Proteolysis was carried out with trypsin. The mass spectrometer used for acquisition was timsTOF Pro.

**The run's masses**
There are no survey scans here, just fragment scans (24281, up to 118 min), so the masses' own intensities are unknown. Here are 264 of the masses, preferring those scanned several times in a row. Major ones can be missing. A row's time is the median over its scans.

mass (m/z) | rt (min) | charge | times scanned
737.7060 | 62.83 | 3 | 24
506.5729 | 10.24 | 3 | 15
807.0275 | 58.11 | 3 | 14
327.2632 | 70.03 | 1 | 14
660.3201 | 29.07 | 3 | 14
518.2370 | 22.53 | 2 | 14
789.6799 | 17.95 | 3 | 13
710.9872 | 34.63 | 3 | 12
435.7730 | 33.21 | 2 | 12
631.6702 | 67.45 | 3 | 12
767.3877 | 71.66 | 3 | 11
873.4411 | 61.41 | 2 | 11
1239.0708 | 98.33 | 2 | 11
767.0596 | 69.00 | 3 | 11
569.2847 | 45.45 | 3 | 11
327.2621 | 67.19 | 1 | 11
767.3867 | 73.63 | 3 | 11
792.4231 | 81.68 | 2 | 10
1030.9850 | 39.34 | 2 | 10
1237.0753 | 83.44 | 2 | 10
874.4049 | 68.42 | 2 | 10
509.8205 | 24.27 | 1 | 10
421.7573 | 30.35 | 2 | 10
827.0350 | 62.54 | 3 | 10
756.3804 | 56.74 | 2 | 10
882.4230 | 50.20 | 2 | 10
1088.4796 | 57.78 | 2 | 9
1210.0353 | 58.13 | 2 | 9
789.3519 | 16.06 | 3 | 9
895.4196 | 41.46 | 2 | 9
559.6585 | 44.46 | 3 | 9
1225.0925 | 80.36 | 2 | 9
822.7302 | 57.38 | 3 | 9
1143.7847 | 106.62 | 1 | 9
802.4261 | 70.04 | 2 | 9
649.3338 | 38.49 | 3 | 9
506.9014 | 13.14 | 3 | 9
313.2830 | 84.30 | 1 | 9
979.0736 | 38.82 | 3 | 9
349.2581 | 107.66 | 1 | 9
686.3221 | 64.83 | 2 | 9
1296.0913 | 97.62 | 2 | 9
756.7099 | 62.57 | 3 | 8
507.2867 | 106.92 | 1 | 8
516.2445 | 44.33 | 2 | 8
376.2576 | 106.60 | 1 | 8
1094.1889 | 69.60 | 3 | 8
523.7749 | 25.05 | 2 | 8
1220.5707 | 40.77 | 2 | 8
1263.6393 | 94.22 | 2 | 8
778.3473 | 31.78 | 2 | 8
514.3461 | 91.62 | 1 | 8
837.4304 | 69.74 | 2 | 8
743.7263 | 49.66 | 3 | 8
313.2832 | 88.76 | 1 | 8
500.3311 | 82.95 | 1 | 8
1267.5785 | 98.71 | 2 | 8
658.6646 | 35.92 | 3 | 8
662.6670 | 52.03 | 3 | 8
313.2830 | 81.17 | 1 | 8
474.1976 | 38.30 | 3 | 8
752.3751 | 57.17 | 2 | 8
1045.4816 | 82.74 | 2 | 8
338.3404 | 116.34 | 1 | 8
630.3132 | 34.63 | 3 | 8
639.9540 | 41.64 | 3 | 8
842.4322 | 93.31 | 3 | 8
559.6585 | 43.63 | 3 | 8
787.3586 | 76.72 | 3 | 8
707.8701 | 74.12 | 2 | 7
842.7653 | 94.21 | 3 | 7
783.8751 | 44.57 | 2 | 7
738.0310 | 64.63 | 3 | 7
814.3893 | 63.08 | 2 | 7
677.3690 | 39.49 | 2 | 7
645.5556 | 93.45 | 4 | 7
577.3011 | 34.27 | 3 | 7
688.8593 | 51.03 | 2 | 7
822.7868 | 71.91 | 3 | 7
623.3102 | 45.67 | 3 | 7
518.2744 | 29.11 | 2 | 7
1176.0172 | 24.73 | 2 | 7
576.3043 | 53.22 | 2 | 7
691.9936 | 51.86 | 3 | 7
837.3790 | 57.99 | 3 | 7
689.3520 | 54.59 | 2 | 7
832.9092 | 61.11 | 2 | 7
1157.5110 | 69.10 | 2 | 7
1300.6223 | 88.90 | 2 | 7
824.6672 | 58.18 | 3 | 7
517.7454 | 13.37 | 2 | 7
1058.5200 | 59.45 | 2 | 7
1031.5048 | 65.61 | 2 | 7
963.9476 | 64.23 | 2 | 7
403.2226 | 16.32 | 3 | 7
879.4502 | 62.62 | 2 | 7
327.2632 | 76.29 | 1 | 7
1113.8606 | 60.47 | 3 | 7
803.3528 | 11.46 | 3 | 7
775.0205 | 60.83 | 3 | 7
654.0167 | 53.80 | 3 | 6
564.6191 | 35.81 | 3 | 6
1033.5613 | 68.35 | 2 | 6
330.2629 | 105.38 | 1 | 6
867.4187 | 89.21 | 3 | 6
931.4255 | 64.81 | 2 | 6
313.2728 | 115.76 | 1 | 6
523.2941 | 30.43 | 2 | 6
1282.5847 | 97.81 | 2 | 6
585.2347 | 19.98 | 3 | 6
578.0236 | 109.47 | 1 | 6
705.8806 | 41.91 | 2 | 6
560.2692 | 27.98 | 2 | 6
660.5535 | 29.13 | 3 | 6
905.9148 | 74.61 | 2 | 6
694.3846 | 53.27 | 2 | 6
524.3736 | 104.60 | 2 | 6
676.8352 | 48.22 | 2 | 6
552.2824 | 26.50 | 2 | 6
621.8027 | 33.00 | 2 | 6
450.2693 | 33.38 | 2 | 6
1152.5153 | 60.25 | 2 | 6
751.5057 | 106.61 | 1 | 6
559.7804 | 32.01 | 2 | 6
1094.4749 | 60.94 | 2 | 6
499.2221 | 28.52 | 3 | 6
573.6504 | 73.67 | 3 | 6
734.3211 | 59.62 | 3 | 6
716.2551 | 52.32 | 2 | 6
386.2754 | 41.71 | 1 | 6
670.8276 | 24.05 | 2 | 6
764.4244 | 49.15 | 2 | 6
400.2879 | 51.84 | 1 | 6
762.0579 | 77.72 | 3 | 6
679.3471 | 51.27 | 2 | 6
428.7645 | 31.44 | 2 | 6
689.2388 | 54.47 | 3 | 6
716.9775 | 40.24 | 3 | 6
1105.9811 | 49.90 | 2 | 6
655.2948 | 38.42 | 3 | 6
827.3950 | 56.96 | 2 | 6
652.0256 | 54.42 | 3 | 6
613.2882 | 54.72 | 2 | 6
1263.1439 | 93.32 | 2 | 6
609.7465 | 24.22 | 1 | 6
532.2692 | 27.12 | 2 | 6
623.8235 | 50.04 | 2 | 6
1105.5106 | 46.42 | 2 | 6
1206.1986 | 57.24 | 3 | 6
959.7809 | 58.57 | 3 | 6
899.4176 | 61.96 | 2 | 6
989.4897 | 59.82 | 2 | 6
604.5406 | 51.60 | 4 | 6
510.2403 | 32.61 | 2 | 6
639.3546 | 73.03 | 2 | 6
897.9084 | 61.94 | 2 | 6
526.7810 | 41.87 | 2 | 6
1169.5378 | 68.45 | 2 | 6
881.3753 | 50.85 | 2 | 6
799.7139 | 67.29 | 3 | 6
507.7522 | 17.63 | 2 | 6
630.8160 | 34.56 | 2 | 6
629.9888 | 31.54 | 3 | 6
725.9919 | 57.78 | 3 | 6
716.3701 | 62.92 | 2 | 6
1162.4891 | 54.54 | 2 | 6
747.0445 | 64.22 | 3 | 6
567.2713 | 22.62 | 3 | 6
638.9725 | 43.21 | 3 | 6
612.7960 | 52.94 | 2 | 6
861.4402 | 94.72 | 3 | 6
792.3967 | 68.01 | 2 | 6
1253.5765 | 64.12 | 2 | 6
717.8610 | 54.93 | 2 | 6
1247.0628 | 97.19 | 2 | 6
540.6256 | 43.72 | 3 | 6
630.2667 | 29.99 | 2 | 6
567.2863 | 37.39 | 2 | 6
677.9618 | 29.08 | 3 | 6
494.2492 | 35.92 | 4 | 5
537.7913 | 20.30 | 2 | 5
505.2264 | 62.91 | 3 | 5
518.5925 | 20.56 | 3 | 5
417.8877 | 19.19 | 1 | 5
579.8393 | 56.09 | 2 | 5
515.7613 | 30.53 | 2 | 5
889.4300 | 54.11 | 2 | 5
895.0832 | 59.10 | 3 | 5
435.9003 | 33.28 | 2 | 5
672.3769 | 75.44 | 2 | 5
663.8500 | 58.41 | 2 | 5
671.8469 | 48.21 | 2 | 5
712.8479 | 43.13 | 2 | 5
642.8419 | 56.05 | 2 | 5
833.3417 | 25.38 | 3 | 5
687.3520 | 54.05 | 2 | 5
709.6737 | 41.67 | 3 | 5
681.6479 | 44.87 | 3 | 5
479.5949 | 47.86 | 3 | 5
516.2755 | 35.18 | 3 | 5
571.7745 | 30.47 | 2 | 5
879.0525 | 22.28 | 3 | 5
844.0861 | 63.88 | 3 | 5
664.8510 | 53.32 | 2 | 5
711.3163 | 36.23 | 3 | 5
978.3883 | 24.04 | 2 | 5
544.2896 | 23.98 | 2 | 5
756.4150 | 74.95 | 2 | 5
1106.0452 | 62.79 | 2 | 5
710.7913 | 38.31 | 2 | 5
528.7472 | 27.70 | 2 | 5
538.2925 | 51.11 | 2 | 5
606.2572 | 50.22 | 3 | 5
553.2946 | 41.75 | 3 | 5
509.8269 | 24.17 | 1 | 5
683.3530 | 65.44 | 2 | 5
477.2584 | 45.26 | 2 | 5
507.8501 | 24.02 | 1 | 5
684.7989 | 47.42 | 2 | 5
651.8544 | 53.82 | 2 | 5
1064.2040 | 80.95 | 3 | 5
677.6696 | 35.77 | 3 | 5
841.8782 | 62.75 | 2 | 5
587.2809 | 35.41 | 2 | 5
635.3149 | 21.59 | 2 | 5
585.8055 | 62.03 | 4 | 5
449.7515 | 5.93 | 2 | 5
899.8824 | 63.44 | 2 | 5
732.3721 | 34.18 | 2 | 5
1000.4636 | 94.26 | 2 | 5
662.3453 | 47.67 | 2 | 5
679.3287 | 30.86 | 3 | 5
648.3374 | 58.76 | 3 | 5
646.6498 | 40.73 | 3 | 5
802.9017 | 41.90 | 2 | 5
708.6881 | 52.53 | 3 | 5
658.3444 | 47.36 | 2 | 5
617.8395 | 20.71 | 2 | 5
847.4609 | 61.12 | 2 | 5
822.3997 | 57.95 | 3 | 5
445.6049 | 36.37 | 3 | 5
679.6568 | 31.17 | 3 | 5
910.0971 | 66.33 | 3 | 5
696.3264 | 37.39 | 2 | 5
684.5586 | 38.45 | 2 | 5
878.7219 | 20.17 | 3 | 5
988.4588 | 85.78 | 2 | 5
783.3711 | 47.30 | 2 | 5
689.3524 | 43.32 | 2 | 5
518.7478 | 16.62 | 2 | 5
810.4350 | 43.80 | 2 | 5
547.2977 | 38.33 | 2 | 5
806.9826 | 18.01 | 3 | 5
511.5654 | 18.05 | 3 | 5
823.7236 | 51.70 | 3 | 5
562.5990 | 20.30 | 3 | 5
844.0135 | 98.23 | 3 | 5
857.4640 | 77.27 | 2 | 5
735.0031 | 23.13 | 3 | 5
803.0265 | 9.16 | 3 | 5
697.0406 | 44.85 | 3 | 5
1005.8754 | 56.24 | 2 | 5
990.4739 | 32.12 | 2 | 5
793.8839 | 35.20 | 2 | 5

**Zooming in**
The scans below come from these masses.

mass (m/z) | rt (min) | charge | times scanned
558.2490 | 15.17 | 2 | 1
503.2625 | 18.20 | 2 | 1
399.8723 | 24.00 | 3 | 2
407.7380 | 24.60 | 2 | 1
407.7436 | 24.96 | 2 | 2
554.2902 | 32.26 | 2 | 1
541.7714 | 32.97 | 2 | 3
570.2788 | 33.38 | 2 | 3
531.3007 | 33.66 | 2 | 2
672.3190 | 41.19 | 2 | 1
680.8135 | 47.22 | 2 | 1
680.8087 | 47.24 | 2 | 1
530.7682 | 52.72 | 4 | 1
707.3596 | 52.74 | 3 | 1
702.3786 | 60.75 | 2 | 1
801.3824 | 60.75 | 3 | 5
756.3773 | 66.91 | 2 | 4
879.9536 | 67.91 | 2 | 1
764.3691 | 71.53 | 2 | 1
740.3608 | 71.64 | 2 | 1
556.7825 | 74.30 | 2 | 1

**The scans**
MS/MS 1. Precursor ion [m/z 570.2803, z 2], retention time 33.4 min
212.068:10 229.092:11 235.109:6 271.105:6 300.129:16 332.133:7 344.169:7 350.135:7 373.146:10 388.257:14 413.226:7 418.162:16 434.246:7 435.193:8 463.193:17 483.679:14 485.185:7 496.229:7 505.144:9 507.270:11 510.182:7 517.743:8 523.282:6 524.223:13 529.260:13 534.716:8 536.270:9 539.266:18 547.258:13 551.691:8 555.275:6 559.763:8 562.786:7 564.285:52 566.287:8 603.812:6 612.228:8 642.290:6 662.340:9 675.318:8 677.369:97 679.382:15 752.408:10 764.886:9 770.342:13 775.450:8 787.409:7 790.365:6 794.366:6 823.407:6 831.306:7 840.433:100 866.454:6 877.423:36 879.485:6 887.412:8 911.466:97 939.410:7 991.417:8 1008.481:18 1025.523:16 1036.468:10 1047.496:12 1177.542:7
Peptide call: (cam)-GNAYLGQGFR
Confidence: 0.85
Lower-ranked matches: none found
Fragment ions:
212.068 → b(2)-NH3
229.092 → b(2)
235.109 → AY internal
300.129 → b(3)
463.193 → b(4)
507.270 → y(4)
547.258 → y(5)-NH3
564.285 → y(5)
677.369 → y(6)
823.407 → y(7)-NH3
840.433 → y(7)
911.466 → y(8)
1008.481 → y(9)-NH3
1025.523 → y(9)

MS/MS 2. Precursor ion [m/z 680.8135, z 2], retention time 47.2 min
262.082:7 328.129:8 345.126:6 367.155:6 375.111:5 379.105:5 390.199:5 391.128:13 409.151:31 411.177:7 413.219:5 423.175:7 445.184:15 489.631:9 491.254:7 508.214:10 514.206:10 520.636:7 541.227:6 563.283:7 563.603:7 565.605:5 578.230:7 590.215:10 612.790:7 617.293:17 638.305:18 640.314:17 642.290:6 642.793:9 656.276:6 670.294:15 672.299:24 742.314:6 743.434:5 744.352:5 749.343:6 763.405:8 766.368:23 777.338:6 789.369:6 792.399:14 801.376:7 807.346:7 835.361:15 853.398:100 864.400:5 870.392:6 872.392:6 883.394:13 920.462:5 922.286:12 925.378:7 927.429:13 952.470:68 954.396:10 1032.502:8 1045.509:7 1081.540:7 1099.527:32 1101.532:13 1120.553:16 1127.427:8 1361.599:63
Peptide call: M(ox)NFVSQFTGDAK
Confidence: 0.99
Lower-ranked matches: none found
Fragment ions:
262.082 → b(2)
390.199 → y(4)
409.151 → b(3)
491.254 → y(5)
508.214 → b(4)
578.230 → b(5)-NH3
638.305 → y(6)
672.299 → parent-NH3++
749.343 → y(7)-NH3
766.368 → y(7)
853.398 → y(8)
870.392 → b(7)
952.470 → y(9)
954.396 → b(8)-NH3
1081.540 → y(10)-H2O
1099.527 → y(10)

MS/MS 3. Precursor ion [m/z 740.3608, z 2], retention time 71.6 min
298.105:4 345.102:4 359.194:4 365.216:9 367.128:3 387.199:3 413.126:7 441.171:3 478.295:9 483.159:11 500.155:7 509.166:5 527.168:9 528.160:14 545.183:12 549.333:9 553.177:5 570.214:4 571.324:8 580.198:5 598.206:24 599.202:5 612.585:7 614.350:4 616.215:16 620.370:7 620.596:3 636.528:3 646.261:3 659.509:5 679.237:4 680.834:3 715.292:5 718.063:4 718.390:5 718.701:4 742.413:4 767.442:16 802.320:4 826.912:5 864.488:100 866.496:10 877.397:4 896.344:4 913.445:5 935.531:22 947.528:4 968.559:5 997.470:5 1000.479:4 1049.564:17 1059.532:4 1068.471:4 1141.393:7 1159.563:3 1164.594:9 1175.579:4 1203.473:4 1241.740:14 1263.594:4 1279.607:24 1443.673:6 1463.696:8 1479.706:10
Peptide call: EADDNAPFAALAFK
Confidence: 0.99
Lower-ranked matches: none found
Fragment ions:
298.105 → b(3)-H2O
345.102 → DDN internal
365.216 → y(3)
387.199 → APFA internal
413.126 → b(4)-H2O
478.295 → y(4)
527.168 → b(5)-H2O
528.160 → b(5)-NH3
545.183 → b(5)
549.333 → y(5)
598.206 → b(6)-H2O
599.202 → b(6)-NH3
616.215 → b(6)
620.370 → y(6)
767.442 → y(7)
864.488 → y(8)
935.531 → y(9)
1049.564 → y(10)
1164.594 → y(11)
1279.607 → y(12)
1479.706 → parent

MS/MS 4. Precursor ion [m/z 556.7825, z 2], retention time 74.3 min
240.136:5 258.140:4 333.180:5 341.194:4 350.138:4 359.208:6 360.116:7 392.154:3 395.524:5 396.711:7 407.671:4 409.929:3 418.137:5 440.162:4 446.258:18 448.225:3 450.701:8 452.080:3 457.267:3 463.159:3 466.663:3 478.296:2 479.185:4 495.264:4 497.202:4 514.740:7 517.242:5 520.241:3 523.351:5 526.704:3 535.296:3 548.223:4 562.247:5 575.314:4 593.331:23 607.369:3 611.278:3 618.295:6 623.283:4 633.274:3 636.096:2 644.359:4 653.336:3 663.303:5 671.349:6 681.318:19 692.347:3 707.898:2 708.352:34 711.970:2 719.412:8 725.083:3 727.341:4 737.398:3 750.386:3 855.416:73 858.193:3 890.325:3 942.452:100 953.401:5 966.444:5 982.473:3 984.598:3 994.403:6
Peptide call: GLSFDFLADK
Confidence: 0.99
Lower-ranked matches: none found
Fragment ions:
240.136 → b(3)-H2O
258.140 → b(3)
333.180 → y(3)
446.258 → y(4)
497.202 → SFDF internal
520.241 → b(5)
575.314 → y(5)-H2O
593.331 → y(5)
708.352 → y(6)
855.416 → y(7)
942.452 → y(8)
966.444 → b(9)

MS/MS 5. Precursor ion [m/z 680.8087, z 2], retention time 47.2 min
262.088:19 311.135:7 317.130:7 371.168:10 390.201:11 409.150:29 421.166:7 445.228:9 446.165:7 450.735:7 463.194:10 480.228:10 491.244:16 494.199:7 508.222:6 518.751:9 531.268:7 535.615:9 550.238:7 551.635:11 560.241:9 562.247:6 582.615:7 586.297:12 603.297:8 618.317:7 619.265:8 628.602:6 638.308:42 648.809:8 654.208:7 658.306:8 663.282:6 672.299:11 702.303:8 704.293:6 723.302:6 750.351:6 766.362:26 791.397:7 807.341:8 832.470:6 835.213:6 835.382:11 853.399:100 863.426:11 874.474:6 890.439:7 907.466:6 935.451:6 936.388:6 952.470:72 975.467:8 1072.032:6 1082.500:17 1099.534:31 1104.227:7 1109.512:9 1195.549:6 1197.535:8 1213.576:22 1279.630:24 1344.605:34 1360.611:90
The same precursor as scan 2 and at about the same time. Recurring here: scan 2's b(4), y(4), y(5), y(6), y(7), y(8), y(9) and y(10).
Peptide call: M(ox)NFVSQFTGDAK
Confidence: 0.99
Lower-ranked matches: none found
Fragment ions:
262.088 → b(2)
390.201 → y(4)
409.150 → b(3)
421.166 → FTGD internal
480.228 → a(4)
491.244 → y(5)
508.222 → b(4)
638.308 → y(6)
648.809 → parent-CH4SO++
672.299 → parent-NH3++
723.302 → b(6)
766.362 → y(7)
835.382 → y(8)-H2O
853.399 → y(8)
935.451 → y(9)-NH3
952.470 → y(9)
1082.500 → y(10)-NH3
1099.534 → y(10)
1195.549 → y(11)-H2O
1213.576 → y(11)
1360.611 → parent

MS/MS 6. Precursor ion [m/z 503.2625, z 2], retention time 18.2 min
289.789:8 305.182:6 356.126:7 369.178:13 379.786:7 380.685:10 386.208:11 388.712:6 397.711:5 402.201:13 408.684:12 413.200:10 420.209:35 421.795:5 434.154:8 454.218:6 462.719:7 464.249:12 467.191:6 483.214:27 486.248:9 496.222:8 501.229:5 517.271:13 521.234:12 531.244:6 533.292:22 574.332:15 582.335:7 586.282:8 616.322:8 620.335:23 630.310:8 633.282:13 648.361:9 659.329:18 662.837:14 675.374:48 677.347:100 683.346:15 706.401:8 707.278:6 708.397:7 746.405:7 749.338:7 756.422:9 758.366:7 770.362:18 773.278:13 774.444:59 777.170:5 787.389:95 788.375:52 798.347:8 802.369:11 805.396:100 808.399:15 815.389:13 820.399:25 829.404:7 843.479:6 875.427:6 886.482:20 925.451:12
Peptide call: SLQGSLDGTK
Confidence: 0.99
Lower-ranked matches: none found
Fragment ions:
305.182 → y(3)
369.178 → b(4)-NH3
386.208 → b(4)
402.201 → y(4)-H2O
420.209 → y(4)
533.292 → y(5)
620.335 → y(6)
659.329 → y(7)-H2O
677.347 → y(7)
683.346 → b(7)-H2O
758.366 → b(8)
787.389 → y(8)-H2O
788.375 → y(8)-NH3
805.396 → y(8)

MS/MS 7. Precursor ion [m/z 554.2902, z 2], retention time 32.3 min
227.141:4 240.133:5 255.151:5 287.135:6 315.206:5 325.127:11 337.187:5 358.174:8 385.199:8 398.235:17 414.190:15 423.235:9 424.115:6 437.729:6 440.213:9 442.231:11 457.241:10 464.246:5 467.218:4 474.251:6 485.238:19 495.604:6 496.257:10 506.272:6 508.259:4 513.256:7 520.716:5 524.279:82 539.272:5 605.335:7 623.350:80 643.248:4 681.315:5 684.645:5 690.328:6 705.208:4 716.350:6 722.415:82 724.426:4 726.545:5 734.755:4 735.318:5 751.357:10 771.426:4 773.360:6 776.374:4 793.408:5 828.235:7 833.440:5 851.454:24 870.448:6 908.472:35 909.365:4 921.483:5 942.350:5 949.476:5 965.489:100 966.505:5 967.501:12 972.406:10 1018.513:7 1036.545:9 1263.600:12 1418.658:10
Peptide call: AAGGEVVTFTR
Confidence: 0.99
Lower-ranked matches: none found
Fragment ions:
423.235 → y(3)
457.241 → a(6)
467.218 → b(6)-H2O
474.251 → y(9)-H2O++
485.238 → b(6)
506.272 → y(4)-H2O
524.279 → y(4)
605.335 → y(5)-H2O
623.350 → y(5)
722.415 → y(6)
833.440 → y(7)-H2O
851.454 → y(7)
908.472 → y(8)
965.489 → y(9)
1018.513 → y(10)-H2O
1036.545 → y(10)

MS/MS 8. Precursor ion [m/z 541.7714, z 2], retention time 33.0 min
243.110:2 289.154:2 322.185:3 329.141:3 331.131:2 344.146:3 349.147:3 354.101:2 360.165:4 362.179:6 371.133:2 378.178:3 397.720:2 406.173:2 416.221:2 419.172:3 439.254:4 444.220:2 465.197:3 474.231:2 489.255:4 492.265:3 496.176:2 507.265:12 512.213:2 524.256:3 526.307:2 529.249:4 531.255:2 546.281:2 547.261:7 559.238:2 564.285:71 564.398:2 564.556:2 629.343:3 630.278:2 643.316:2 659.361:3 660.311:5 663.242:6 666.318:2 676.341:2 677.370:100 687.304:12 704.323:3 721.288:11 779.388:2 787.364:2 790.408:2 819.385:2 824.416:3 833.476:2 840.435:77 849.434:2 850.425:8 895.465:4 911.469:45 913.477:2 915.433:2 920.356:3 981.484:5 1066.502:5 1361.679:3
Against scan 1, this peptide measures about 57.02 Da lighter. The peaks in common include scan 1's y(4), y(5), y(6), y(7) and y(8). Shifted by that mass: that scan's b(3) to 243.110, b(4) to 406.173.
Peptide call: GNAYLGQGFR
Confidence: 0.99
Lower-ranked matches: none found
Fragment ions:
243.110 → b(3)
322.185 → y(2)
349.147 → NAY internal
362.179 → y(3)-NH3
378.178 → a(4)
406.173 → b(4)
489.255 → y(4)-H2O
507.265 → y(4)
547.261 → y(5)-NH3
564.285 → y(5)
676.341 → a(7)
677.370 → y(6)
687.304 → b(7)-NH3
704.323 → b(7)
840.435 → y(7)
911.469 → y(8)

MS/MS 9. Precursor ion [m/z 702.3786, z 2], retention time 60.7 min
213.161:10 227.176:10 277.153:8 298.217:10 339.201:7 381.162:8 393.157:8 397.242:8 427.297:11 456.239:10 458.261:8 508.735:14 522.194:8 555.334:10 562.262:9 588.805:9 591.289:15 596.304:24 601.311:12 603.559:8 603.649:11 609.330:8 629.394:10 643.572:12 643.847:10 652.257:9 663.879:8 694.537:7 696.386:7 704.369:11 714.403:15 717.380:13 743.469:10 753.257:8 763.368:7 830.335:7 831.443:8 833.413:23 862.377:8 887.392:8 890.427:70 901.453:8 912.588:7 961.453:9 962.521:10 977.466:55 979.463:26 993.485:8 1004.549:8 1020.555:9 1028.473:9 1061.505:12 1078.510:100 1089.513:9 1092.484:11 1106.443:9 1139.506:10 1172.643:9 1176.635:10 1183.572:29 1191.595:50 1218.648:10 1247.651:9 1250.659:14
Peptide call: VLITSGELSNWGK
Confidence: 0.99
Lower-ranked matches: none found
Fragment ions:
213.161 → b(2)
227.176 → LI internal
427.297 → b(4)
591.289 → y(5)
596.304 → y(11)++
643.847 → y(12)-H2O++
704.369 → y(6)
833.413 → y(7)
890.427 → y(8)
977.466 → y(9)
1061.505 → y(10)-NH3
1078.510 → y(10)
1191.595 → y(11)

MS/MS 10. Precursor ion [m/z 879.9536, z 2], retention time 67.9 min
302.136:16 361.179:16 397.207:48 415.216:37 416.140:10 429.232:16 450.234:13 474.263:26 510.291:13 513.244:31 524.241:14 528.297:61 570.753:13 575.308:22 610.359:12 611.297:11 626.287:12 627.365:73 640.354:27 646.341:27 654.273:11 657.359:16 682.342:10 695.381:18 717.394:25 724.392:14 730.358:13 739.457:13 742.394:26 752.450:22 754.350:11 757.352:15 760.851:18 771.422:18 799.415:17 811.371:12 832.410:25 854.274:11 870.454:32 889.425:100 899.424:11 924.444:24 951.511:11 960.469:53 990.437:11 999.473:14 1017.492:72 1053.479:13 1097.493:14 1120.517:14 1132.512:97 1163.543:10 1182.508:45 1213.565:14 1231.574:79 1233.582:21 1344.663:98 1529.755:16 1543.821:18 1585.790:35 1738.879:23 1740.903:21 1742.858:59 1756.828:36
Peptide call: DVSIIVDGAGDAATIEGR
Confidence: 0.90
Lower-ranked matches: none found
Fragment ions:
302.136 → b(3)
361.179 → y(3)
397.207 → b(4)-H2O
415.216 → b(4)
474.263 → y(4)
510.291 → b(5)-H2O
528.297 → b(5)
575.308 → y(5)
627.365 → b(6)
646.341 → y(6)
717.394 → y(7)
724.392 → b(7)-H2O
742.394 → b(7)
771.422 → a(8)
799.415 → b(8)
832.410 → y(8)
870.454 → b(9)
889.425 → y(9)
960.469 → y(10)
999.473 → y(11)-H2O
1017.492 → y(11)
1132.512 → y(12)
1213.565 → y(13)-H2O
1231.574 → y(13)
1344.663 → y(14)

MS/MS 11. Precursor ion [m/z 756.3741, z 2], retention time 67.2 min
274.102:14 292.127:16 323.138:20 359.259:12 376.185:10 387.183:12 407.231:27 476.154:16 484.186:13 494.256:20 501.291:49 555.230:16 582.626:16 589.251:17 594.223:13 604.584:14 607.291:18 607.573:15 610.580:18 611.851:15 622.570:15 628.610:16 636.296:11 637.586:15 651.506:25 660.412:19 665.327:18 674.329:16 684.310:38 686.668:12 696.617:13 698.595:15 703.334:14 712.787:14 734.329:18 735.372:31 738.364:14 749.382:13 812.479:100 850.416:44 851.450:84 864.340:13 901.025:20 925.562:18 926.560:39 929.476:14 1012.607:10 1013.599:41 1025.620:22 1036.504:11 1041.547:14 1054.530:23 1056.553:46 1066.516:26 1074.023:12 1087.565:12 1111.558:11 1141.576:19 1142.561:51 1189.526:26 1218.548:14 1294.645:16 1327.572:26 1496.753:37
Peptide call: not identified

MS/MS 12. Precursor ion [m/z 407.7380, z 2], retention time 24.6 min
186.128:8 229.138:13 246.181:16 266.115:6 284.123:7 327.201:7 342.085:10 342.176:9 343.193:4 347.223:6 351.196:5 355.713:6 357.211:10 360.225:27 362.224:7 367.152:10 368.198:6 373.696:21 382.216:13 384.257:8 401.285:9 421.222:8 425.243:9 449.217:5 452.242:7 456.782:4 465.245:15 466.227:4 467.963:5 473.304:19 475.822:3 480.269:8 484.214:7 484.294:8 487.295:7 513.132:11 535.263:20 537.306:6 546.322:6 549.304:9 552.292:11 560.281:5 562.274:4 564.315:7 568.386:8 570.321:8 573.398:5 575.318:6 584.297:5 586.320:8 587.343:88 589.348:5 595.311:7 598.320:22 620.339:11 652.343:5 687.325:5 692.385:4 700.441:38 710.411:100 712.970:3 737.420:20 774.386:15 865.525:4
Peptide call: NINLNVK
Confidence: 0.99
Lower-ranked matches: none found
Fragment ions:
246.181 → y(2)
327.201 → LNV internal
342.176 → b(3)
343.193 → y(3)-NH3
360.225 → y(3)
473.304 → y(4)
570.321 → y(5)-NH3
587.343 → y(5)
700.441 → y(6)

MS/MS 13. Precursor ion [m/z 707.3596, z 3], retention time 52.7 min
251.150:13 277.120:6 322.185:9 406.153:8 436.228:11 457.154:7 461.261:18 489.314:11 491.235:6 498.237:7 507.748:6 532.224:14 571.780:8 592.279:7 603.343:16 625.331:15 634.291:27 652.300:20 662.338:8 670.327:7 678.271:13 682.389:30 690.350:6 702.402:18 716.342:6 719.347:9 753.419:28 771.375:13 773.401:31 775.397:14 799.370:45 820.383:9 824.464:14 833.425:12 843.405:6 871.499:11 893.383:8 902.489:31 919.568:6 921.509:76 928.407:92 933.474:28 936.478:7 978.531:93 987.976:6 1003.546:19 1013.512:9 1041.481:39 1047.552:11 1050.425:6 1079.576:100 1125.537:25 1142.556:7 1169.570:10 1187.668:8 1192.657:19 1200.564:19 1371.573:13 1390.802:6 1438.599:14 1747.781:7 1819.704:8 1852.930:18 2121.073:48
Peptide call: LHANSEFEITGPAAGHDLLK
Confidence: 0.99
Lower-ranked matches: none found
Fragment ions:
251.150 → b(2)
322.185 → b(3)
436.228 → b(4)
461.261 → y(9)++
571.780 → b(10)++
634.291 → b(6)-H2O
652.300 → b(6)
682.389 → y(6)
753.419 → y(7)
771.375 → a(7)
799.370 → b(7)
824.464 → y(8)
921.509 → y(9)
928.407 → b(8)
978.531 → y(10)
1041.481 → b(9)
1079.576 → y(11)
1125.537 → b(10)-NH3
1142.556 → b(10)
1192.657 → y(12)
1747.781 → b(17)
1852.930 → y(18)-NH3

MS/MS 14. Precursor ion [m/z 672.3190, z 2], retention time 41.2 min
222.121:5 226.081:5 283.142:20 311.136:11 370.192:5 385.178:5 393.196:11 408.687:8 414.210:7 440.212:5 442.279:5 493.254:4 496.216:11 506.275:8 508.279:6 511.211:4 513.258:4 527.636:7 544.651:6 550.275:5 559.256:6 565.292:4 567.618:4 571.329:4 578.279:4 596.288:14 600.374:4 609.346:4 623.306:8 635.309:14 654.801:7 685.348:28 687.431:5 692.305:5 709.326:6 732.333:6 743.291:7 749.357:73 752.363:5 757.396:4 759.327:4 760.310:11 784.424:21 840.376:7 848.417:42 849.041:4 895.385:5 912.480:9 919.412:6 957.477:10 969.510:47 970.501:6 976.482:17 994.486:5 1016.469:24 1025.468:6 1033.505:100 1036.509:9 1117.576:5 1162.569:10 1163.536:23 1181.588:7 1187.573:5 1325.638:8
Peptide call: YFGQVNEIM(ox)AR
Confidence: 0.99
Lower-ranked matches: none found
Fragment ions:
283.142 → a(2)
311.136 → b(2)
393.196 → y(3)
496.216 → b(4)
506.275 → y(4)
635.309 → y(5)
692.305 → b(6)-NH3
709.326 → b(6)
732.333 → y(6)-NH3
749.357 → y(6)
784.424 → y(7)-CH4SO
848.417 → y(7)
912.480 → y(8)-CH4SO
969.510 → y(9)-CH4SO
976.482 → y(8)
1016.469 → y(9)-NH3
1033.505 → y(9)
1162.569 → y(10)-H2O
1163.536 → y(10)-NH3

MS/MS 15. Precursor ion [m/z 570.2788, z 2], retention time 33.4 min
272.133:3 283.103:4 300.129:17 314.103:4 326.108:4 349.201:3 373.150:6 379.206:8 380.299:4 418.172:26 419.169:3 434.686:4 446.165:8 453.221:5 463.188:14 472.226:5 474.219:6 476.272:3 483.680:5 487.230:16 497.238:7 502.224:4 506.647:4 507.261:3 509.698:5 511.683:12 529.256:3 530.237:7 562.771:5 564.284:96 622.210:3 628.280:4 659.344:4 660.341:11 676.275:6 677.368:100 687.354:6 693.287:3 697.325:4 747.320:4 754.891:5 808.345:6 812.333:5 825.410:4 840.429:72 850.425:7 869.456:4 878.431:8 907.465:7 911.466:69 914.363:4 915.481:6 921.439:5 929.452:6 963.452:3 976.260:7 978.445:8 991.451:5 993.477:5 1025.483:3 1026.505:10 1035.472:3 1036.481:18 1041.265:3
The same precursor as scan 1 and at about the same time. Recurring here: scan 1's b(3), b(4), y(4), y(5), y(6), y(7) and y(8).
Peptide call: (cam)-GNAYLGQGFR
Confidence: 0.65
Lower-ranked matches: none found
Fragment ions:
272.133 → a(3)
283.103 → b(3)-NH3
300.129 → b(3)
379.206 → y(3)
446.165 → b(4)-NH3
463.188 → b(4)
507.261 → y(4)
564.284 → y(5)
660.341 → y(6)-NH3
677.368 → y(6)
840.429 → y(7)
911.466 → y(8)

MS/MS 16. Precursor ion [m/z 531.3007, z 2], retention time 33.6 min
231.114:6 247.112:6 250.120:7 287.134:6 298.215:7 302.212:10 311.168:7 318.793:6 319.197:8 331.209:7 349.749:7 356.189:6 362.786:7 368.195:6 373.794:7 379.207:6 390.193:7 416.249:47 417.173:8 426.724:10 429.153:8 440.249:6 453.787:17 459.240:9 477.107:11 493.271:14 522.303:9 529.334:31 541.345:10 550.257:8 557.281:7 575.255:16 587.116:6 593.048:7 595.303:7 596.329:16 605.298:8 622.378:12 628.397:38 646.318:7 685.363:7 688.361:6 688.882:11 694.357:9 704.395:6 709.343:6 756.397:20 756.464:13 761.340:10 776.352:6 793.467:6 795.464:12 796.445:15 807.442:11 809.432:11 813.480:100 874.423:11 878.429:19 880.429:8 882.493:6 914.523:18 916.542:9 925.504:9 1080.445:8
Peptide call: FTGQVLPTAK
Confidence: 0.99
Lower-ranked matches: none found
Fragment ions:
231.114 → b(2)-H2O
287.134 → TGQ internal
319.197 → y(3)
416.249 → y(4)
417.173 → b(4)-NH3
522.303 → parent-H2O++
529.334 → y(5)
628.397 → y(6)
756.464 → y(7)
795.464 → y(8)-H2O
796.445 → y(8)-NH3
813.480 → y(8)
914.523 → y(9)

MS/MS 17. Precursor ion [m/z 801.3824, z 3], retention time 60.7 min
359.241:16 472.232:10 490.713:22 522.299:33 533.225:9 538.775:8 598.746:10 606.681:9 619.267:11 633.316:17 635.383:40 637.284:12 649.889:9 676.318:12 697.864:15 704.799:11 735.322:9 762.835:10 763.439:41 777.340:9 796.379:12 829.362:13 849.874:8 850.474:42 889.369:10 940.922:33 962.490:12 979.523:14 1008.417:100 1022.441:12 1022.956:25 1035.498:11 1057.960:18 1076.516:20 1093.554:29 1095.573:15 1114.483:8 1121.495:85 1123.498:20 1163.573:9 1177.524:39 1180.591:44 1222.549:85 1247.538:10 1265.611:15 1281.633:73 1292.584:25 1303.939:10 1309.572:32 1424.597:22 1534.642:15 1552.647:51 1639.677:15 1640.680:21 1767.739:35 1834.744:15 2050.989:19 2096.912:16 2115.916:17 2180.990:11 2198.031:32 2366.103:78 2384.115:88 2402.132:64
Peptide call: GFESGRC(cam)DVLTSDQSQLYALR
Confidence: 0.99
Lower-ranked matches: none found
Fragment ions:
359.241 → y(3)
522.299 → y(4)
538.775 → y(9)-NH3++
635.383 → y(5)
697.864 → y(12)++
763.439 → y(6)
850.474 → y(7)
940.922 → b(17)++
1008.417 → b(9)
1022.441 → b(18)++
1057.960 → b(19)++
1076.516 → y(9)-NH3
1093.554 → y(9)
1121.495 → b(10)
1163.573 → y(10)-NH3
1180.591 → y(10)
1222.549 → b(11)
1281.633 → y(11)
1309.572 → b(12)
1424.597 → b(13)
1534.642 → b(14)-H2O
1552.647 → b(14)
1639.677 → b(15)
1640.680 → b(15) M+1
1767.739 → b(16)
2050.989 → y(18)-H2O
2096.912 → b(19)-H2O
2180.990 → y(19)-NH3
2198.031 → y(19)
2402.132 → parent

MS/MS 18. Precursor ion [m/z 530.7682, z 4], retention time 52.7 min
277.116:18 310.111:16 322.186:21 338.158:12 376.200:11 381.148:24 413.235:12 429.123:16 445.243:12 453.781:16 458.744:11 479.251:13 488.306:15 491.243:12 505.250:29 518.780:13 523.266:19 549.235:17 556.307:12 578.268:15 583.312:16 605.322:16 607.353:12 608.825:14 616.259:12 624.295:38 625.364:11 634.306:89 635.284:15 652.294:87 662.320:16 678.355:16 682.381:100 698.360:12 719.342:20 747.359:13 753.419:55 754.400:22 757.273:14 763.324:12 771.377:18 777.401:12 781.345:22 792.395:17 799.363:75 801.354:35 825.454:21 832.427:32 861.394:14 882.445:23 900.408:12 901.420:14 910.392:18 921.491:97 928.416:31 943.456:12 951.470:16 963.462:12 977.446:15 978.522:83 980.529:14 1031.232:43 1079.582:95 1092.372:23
Same neutral mass as scan 13, in a different charge state and at about the same time. Shared peaks include scan 13's b(3), b(6), b(7), b(8), y(6), y(7), y(10) and y(11).
Peptide call: LHANSEFEITGPAAGHDLLK
Confidence: 0.99
Lower-ranked matches: none found
Fragment ions:
277.116 → EF internal
310.111 → GHD internal
322.186 → b(3)
381.148 → AGHD internal
488.306 → y(4)
505.250 → b(5)-H2O
523.266 → b(5)
549.235 → PAAGHD internal
607.353 → y(5)-H2O
625.364 → y(5)
634.306 → b(6)-H2O
635.284 → b(6)-NH3
652.294 → b(6)
682.381 → y(6)
753.419 → y(7)
771.377 → a(7)
799.363 → b(7)
910.392 → b(8)-H2O
928.416 → b(8)
978.522 → y(10)
1079.582 → y(11)

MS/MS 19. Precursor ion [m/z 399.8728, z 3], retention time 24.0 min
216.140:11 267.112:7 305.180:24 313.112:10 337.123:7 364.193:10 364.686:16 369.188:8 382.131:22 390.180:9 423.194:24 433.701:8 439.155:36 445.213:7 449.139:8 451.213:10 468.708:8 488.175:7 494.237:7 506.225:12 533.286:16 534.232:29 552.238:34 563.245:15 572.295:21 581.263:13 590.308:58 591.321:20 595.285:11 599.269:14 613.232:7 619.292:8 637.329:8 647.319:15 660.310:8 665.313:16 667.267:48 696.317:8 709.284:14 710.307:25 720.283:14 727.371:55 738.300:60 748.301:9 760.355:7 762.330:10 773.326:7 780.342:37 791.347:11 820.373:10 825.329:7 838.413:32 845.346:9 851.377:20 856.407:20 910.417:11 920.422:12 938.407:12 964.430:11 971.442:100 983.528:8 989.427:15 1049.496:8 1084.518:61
Peptide call: LIDEHGLDASK
Confidence: 0.99
Lower-ranked matches: none found
Fragment ions:
305.180 → y(3)
364.193 → y(7)++
382.131 → DEH internal
423.194 → HGLD internal
439.155 → DEHG internal
533.286 → y(5)
572.295 → y(6)-H2O
590.308 → y(6)
637.329 → a(6)
647.319 → b(6)-H2O
665.313 → b(6)
727.371 → y(7)
838.413 → y(8)-H2O
856.407 → y(8)
971.442 → y(9)
1084.518 → y(10)

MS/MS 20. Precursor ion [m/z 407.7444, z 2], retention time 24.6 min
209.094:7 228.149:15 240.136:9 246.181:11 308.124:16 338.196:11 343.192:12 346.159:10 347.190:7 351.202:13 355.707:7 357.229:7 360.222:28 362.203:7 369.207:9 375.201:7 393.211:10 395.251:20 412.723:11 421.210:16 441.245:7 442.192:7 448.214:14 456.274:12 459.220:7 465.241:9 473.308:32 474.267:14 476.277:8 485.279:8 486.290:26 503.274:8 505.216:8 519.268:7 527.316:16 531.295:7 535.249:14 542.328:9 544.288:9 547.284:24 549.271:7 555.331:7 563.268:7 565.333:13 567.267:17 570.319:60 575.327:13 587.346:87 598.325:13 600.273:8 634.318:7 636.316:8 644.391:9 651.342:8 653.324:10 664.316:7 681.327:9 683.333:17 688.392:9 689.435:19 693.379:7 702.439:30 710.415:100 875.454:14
Same precursor as scan 12 and at about the same time. Shared peaks include that scan's y(2), y(3), y(4) and y(5).
Peptide call: NINLNVK
Confidence: 0.95
Lower-ranked matches: none found
Fragment ions:
246.181 → y(2)
343.192 → y(3)-NH3
360.222 → y(3)
441.245 → NLNV internal
456.274 → y(4)-NH3
473.308 → y(4)
570.319 → y(5)-NH3
587.346 → y(5)
651.342 → b(6)-NH3

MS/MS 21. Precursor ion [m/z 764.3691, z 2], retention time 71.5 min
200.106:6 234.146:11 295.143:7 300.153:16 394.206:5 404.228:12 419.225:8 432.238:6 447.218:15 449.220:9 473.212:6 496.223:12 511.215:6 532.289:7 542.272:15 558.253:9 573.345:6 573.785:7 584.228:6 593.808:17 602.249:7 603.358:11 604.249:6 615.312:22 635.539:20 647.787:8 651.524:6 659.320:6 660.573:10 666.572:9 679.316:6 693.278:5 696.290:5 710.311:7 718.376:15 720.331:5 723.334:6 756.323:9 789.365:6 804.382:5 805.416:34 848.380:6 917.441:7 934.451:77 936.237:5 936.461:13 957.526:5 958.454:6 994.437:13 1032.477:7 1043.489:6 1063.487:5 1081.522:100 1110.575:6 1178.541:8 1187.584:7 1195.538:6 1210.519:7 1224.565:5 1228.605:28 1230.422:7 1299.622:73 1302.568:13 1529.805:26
Peptide call: VEAFFESWQAVSK
Confidence: 0.99
Lower-ranked matches: none found
Fragment ions:
234.146 → y(2)
295.143 → FF internal
300.153 → b(3)
394.206 → y(7)-H2O++
419.225 → a(4)
447.218 → b(4)
473.212 → SWQA internal
511.215 → FFES internal
718.376 → y(6)
723.334 → b(6)
805.416 → y(7)
917.441 → y(8)-NH3
934.451 → y(8)
1081.522 → y(9)
1195.538 → b(10)
1228.605 → y(10)
1299.622 → y(11)

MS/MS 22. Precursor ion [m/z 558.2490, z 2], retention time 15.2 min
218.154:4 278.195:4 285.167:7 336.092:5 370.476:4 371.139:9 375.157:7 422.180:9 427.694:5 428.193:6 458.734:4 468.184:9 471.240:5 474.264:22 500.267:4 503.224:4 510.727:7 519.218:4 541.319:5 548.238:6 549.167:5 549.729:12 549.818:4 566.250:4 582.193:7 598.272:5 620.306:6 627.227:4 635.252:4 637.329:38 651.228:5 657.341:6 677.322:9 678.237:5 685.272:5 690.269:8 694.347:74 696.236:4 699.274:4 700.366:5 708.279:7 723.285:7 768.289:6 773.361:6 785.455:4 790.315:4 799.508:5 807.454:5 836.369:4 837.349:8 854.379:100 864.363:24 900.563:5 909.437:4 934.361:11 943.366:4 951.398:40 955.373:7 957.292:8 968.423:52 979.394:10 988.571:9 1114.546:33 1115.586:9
Peptide call: FNC(cam)GYAQGAK
Confidence: 0.99
Lower-ranked matches: none found
Fragment ions:
427.694 → y(8)++
474.264 → y(5)
620.306 → y(6)-NH3
637.329 → y(6)
677.322 → y(7)-NH3
694.347 → y(7)
696.236 → b(6)-NH3
837.349 → y(8)-NH3
854.379 → y(8)
951.398 → y(9)-NH3
968.423 → y(9)

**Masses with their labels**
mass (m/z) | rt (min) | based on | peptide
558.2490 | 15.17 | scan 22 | FNC(cam)GYAQGAK
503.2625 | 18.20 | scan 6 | SLQGSLDGTK
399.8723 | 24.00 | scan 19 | LIDEHGLDASK
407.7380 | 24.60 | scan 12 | NINLNVK
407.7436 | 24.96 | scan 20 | NINLNVK
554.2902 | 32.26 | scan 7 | AAGGEVVTFTR
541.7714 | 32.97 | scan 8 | GNAYLGQGFR
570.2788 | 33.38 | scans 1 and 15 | (cam)-GNAYLGQGFR
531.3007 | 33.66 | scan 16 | FTGQVLPTAK
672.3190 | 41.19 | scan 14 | YFGQVNEIM(ox)AR
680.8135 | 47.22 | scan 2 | M(ox)NFVSQFTGDAK
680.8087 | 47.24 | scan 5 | M(ox)NFVSQFTGDAK
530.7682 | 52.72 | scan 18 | LHANSEFEITGPAAGHDLLK
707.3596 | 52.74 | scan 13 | LHANSEFEITGPAAGHDLLK
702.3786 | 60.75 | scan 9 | VLITSGELSNWGK
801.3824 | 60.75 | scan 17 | GFESGRC(cam)DVLTSDQSQLYALR
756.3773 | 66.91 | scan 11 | unknown
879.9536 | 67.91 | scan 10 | DVSIIVDGAGDAATIEGR
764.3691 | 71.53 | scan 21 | VEAFFESWQAVSK
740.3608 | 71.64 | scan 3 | EADDNAPFAALAFK
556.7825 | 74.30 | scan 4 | GLSFDFLADK